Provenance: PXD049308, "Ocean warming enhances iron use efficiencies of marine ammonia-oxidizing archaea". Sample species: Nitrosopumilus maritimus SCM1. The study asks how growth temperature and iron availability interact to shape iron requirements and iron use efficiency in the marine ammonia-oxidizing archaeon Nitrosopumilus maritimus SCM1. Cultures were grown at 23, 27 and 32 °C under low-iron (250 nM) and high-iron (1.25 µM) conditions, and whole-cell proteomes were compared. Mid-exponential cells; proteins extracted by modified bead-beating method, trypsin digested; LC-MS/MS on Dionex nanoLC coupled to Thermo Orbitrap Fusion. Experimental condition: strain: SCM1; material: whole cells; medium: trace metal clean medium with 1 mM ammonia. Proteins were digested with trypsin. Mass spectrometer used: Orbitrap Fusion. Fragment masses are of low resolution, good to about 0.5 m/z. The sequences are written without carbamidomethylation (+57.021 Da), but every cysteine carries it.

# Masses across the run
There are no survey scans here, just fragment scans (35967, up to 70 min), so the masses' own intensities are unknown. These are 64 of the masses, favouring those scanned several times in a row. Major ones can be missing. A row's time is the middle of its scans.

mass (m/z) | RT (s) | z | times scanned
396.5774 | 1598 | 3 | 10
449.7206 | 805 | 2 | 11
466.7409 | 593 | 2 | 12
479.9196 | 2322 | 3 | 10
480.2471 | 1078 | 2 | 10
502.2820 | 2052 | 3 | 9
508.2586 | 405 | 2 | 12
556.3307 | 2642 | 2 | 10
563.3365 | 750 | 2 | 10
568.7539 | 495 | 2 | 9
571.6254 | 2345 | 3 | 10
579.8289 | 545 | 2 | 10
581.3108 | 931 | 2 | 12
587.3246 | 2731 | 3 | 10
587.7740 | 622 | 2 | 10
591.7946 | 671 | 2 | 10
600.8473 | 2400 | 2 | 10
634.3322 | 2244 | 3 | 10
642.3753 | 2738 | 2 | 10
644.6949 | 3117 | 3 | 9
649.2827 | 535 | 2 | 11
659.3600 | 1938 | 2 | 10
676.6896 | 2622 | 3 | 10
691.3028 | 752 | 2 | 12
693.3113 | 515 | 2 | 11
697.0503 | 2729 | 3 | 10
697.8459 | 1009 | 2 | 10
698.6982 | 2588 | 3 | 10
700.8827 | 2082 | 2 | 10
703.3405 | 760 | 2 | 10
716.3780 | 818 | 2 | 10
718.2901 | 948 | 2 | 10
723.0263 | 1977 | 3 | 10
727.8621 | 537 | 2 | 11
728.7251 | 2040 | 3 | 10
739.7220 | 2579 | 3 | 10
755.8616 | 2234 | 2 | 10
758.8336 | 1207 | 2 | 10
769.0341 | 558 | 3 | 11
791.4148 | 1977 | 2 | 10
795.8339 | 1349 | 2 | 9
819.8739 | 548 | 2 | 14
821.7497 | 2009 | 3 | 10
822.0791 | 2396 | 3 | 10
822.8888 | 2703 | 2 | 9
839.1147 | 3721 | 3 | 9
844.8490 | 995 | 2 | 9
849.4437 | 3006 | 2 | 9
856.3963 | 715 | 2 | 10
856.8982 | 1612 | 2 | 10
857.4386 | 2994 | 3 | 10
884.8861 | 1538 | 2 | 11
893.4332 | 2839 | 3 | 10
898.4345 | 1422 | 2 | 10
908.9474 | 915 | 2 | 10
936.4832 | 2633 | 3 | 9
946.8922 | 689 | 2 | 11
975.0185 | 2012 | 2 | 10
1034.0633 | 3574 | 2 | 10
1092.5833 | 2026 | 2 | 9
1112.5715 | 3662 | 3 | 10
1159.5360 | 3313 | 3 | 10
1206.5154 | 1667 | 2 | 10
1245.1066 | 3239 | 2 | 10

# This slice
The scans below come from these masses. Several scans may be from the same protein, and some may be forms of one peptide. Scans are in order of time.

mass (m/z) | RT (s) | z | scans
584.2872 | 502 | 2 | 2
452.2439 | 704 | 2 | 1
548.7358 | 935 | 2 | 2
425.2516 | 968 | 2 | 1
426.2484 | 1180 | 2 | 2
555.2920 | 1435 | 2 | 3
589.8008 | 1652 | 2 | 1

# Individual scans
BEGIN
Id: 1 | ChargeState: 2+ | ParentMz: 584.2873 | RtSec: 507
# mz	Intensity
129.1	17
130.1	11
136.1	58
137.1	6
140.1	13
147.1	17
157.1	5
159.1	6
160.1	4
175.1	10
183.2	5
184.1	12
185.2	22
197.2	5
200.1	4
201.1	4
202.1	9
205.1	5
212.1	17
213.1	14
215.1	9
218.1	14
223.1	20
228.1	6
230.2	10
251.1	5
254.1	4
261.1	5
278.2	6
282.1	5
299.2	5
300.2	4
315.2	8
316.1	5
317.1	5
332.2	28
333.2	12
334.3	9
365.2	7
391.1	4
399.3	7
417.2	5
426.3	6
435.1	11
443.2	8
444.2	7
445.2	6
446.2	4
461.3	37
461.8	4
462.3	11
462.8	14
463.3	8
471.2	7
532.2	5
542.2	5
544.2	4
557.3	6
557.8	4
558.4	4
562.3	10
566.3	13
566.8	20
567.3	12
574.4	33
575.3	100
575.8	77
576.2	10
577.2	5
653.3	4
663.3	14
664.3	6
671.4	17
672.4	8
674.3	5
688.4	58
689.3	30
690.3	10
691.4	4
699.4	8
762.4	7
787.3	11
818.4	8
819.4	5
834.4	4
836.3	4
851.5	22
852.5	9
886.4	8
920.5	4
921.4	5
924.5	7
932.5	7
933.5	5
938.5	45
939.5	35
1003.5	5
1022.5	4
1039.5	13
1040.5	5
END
Candidate: QTSYNLENAK
Estimated confidence: 99%
Source protein: ParB-like partition protein (Nmar_1331, A9A2I8)
Peak annotations: y1-H2O = 129.1; imm Y = 136.1; y1 = 147.1; a2 = 202.1; b2-H2O = 212.1; y2 = 218.1; b2 = 230.2; b3-H2O = 299.2; y3-NH3 = 315.2; b3 = 317.1; y3 = 332.2; y7^2 = 426.3; y4-H2O = 443.2; y4 = 461.3; y5-NH3 = 557.3; a5 = 566.3; y5 = 574.4; prec-H2O^2 = 575.3; y6-NH3 = 671.4; y6-NH3 M+1 = 672.4; y6 = 688.4; b7-H2O = 818.4; y7-NH3 = 834.4; b7 = 836.3; y7 = 851.5; y7 M+1 = 852.5; y8-H2O = 920.5; y8-NH3 = 921.4; b8-H2O = 932.5; y8 = 938.5; y8 M+1 = 939.5; b9-H2O = 1003.5; y9-NH3 = 1022.5; y9 = 1039.5; y9 M+1 = 1040.5

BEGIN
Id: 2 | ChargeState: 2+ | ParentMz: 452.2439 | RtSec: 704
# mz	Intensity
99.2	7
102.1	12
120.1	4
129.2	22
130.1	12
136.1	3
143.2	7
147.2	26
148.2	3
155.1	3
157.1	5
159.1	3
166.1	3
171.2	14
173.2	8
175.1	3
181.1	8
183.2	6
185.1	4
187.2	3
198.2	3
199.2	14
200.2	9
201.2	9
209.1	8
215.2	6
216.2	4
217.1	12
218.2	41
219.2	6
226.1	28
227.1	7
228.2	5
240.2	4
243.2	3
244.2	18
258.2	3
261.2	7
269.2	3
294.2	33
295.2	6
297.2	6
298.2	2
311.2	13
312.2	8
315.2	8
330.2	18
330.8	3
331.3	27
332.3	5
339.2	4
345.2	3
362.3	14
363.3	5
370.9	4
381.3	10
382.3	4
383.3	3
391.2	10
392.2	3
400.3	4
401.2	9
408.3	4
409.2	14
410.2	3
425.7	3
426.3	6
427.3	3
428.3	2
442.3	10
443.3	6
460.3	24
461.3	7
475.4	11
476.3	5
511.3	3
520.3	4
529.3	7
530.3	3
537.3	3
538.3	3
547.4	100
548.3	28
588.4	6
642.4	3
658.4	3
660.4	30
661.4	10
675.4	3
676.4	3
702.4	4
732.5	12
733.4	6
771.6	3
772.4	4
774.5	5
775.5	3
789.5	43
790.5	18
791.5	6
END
Candidate: ENISELAK
Estimated confidence: 99%
Source protein: ParB-like partition protein (Nmar_1331, A9A2I8)
Peak annotations: a1 = 102.1; y1-H2O = 129.2; y1 = 147.2; y2 = 218.2; b2-H2O = 226.1; b2 = 244.2; y3 = 331.3; b3-H2O = 339.2; b4-H2O = 426.3; y4-H2O = 442.3; y4 = 460.3; y4 M+1 = 461.3; y5-H2O = 529.3; y5 = 547.4; y5 M+1 = 548.3; y6-H2O = 642.4; y6 = 660.4; y6 M+1 = 661.4; y7 = 774.5; y7 M+1 = 775.5

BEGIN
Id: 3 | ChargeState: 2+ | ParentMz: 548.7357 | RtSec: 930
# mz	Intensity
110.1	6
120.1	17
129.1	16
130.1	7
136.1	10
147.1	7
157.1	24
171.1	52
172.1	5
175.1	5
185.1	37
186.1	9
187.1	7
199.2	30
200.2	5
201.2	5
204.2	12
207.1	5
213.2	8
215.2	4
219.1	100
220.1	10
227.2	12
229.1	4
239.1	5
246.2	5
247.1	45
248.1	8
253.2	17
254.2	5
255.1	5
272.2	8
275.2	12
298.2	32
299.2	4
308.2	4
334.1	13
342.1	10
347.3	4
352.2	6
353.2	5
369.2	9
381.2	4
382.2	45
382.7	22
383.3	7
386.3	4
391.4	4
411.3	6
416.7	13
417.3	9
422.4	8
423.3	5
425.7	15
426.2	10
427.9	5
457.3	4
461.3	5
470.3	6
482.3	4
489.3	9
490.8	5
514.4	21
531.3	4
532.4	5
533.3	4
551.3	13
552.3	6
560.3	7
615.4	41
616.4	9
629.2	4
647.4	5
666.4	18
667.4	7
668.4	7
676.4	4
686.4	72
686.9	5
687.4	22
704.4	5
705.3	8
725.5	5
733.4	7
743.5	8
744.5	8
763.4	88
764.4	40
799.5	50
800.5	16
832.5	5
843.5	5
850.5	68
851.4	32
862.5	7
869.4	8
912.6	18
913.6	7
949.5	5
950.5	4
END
Candidate: DMSPDEFAGK
Estimated confidence: 99%
Source protein: ParB-like partition protein (Nmar_1331, A9A2I8)
Peak annotations: imm F = 120.1; y1-H2O = 129.1; y1 = 147.1; y2 = 204.2; a2 = 219.1; b2-H2O = 229.1; b2 = 247.1; y3 = 275.2; b3 = 334.1; y7^2 = 382.2; y4 = 422.4; y8^2 = 425.7; y5 = 551.3; y5 M+1 = 552.3; y6 = 666.4; y6 M+1 = 667.4; y7 = 763.4; y7 M+1 = 764.4; y8-H2O = 832.5; y8 = 850.5; y8 M+1 = 851.4

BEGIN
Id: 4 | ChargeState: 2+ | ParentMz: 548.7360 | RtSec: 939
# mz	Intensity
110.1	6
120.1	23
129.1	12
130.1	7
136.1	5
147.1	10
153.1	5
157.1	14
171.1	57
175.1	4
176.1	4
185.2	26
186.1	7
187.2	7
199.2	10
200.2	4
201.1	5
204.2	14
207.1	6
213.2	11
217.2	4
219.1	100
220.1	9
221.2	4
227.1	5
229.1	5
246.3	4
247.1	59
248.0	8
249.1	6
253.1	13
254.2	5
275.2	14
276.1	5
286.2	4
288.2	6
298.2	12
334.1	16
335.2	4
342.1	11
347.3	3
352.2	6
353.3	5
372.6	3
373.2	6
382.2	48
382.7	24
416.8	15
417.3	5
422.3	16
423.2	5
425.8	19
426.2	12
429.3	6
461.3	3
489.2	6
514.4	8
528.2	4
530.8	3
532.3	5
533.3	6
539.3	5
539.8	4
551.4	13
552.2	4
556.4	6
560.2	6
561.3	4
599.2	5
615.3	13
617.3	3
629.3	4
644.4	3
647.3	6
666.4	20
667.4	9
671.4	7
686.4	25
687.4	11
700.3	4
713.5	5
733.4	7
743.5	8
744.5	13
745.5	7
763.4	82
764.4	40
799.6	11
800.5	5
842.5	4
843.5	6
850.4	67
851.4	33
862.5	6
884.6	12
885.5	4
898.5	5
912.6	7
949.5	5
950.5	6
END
The same precursor as scan 3 and at about the same time. Recurring here: scan 3's y3, y4, y5, y6, y7, y7^2, y8 and y8^2.
Candidate: DMSPDEFAGK
Estimated confidence: 99%
Source protein: ParB-like partition protein (Nmar_1331, A9A2I8)
Peak annotations: imm F = 120.1; y1-H2O = 129.1; y1 = 147.1; y2-NH3 = 187.2; y2 = 204.2; a2 = 219.1; b2-H2O = 229.1; b2 = 247.1; y3 = 275.2; b3 = 334.1; y7^2 = 382.2; y8-H2O^2 = 416.8; y4 = 422.3; y4 M+1 = 423.2; y8^2 = 425.8; b5-H2O = 528.2; y5-H2O = 533.3; y5 = 551.4; y5 M+1 = 552.2; a6 = 647.3; y6 = 666.4; y6 M+1 = 667.4; y7 = 763.4; y7 M+1 = 764.4; y8 = 850.4; y8 M+1 = 851.4; b9 = 950.5

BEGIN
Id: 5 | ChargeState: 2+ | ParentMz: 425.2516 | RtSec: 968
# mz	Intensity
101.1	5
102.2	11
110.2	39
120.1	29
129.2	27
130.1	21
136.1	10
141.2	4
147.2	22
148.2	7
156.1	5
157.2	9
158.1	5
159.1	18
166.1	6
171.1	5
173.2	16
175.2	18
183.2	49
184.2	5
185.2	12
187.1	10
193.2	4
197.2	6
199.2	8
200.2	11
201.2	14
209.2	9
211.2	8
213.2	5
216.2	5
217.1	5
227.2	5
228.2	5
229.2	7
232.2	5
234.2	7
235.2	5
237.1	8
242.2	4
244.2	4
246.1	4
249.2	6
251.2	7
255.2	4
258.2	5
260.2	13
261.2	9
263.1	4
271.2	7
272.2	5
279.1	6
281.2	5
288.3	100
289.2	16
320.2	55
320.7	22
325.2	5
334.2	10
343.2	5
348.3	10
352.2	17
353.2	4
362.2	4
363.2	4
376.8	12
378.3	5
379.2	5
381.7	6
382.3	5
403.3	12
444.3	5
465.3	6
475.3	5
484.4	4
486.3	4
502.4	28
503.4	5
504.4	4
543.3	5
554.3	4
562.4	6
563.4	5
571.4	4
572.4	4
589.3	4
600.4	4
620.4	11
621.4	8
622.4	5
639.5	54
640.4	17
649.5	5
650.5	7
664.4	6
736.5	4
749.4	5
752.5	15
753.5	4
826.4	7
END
Candidate: no peptide assigned

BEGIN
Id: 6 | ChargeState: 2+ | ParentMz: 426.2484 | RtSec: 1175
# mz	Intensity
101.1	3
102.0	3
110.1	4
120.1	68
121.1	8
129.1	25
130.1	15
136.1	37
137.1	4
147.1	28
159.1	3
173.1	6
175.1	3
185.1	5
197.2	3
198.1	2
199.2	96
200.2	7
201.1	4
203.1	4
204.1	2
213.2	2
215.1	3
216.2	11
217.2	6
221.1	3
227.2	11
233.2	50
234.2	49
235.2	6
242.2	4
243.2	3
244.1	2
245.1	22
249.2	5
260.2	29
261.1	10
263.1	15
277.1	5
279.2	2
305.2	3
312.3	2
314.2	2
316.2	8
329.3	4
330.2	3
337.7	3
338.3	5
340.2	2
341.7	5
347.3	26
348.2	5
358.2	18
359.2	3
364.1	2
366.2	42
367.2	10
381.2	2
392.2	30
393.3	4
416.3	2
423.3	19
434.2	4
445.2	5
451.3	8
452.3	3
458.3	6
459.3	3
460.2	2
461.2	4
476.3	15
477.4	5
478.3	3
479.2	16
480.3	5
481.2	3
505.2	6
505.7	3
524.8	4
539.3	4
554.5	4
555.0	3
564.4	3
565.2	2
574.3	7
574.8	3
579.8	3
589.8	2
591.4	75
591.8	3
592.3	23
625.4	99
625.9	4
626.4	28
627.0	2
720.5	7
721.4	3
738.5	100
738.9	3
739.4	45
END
Candidate: IISDYLK
Estimated confidence: 99%
Source protein: ParB-like partition protein (Nmar_1331, A9A2I8)
Peak annotations: y1-H2O = 129.1; imm Y = 136.1; y1 = 147.1; a2 = 199.2; b2 = 227.2; y2-H2O = 242.2; y2 = 260.2; b3 = 314.2; y3 = 423.3; b5-H2O = 574.3; b5 = 592.3; y5 = 625.4; y6-H2O = 720.5; y6 = 738.5

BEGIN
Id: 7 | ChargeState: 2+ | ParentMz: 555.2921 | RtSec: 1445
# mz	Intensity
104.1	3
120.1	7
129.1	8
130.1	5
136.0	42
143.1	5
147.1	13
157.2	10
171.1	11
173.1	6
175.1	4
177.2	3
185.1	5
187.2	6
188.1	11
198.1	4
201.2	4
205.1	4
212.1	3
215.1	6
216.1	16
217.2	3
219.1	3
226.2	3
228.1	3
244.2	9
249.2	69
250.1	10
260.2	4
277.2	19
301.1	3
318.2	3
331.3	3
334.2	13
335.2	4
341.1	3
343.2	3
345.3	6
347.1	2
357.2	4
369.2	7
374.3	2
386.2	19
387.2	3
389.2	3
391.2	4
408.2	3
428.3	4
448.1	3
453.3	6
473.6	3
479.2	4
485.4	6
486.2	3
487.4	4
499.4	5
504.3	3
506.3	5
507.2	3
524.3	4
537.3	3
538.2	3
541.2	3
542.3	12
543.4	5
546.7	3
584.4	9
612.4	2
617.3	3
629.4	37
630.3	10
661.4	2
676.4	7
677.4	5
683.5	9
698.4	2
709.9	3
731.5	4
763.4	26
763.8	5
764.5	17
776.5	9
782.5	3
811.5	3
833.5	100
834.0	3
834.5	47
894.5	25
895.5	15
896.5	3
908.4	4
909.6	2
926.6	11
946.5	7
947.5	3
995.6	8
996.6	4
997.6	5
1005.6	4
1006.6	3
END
Candidate: YLGFSGVPNR
Estimated confidence: 99%
Source protein: ParB-like partition protein (Nmar_1331, A9A2I8)
Peak annotations: imm F = 120.1; y1-H2O = 157.2; y1 = 175.1; a2 = 249.2; b2 = 277.2; b3 = 334.2; y3-NH3 = 369.2; y3 = 386.2; y3 M+1 = 387.2; a4 = 453.3; y4 = 485.4; y4 M+1 = 486.2; y5 = 542.3; y5 M+1 = 543.4; y6-NH3 = 612.4; y6 = 629.4; y6 M+1 = 630.3; y7 = 776.5; y8 = 833.5; y9 = 946.5; y9 M+1 = 947.5

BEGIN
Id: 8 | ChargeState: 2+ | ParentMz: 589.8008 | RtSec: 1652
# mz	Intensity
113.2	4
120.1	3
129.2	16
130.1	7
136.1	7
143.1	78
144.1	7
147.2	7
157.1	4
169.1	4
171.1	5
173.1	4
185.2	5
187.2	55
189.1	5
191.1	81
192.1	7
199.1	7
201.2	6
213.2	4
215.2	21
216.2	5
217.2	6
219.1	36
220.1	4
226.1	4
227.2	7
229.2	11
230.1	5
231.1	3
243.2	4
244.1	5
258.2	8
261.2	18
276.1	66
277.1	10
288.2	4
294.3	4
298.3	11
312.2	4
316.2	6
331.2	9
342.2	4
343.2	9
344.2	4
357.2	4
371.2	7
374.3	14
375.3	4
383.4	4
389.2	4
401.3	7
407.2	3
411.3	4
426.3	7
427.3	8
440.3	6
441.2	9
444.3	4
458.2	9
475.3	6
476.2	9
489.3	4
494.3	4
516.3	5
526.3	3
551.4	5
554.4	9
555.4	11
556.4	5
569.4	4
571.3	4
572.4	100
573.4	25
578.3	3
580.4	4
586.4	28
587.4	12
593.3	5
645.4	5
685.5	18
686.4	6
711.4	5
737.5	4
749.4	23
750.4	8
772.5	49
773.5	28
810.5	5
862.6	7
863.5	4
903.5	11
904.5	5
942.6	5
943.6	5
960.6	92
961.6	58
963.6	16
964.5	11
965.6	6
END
Candidate: SMGMSLPTLNK
Estimated confidence: 99%
Source protein: ParB-like partition protein (Nmar_1331, A9A2I8)
Peak annotations: y1-H2O = 129.2; y1 = 147.2; a2 = 191.1; b2-H2O = 201.2; b2 = 219.1; y2-H2O = 243.2; y2-NH3 = 244.1; b3-H2O = 258.2; y2 = 261.2; b3 = 276.1; y6^2 = 343.2; y3 = 374.3; y3 M+1 = 375.3; b4-H2O = 389.2; b4 = 407.2; y4-NH3 = 458.2; y4 = 475.3; b5-H2O = 476.2; b5 = 494.3; y5-H2O = 554.4; y5-NH3 = 555.4; y5-NH3 M+1 = 556.4; y5 = 572.4; y5 M+1 = 573.4; y6 = 685.5; y7 = 772.5; y7 M+1 = 773.5; y8 = 903.5; y8 M+1 = 904.5; y9-H2O = 942.6; y9 = 960.6; y9 M+1 = 961.6

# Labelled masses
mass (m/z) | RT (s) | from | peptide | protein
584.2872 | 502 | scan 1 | QTSYNLENAK | ParB-like partition protein (A9A2I8)
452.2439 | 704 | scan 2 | ENISELAK | ParB-like partition protein (A9A2I8)
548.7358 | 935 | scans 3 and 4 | DMSPDEFAGK | ParB-like partition protein (A9A2I8)
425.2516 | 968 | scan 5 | unassigned | -
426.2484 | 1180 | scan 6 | IISDYLK | ParB-like partition protein (A9A2I8)
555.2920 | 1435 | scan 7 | YLGFSGVPNR | ParB-like partition protein (A9A2I8)
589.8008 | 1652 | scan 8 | SMGMSLPTLNK | ParB-like partition protein (A9A2I8)

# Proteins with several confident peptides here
- Scans 1, 2, 3, 4, 6, 7 and 8: 6 peptides of ParB-like partition protein (Nmar_1331, A9A2I8). These scans cover residues 34-41, 90-99, 136-156 and 249-265 of its 269 residues.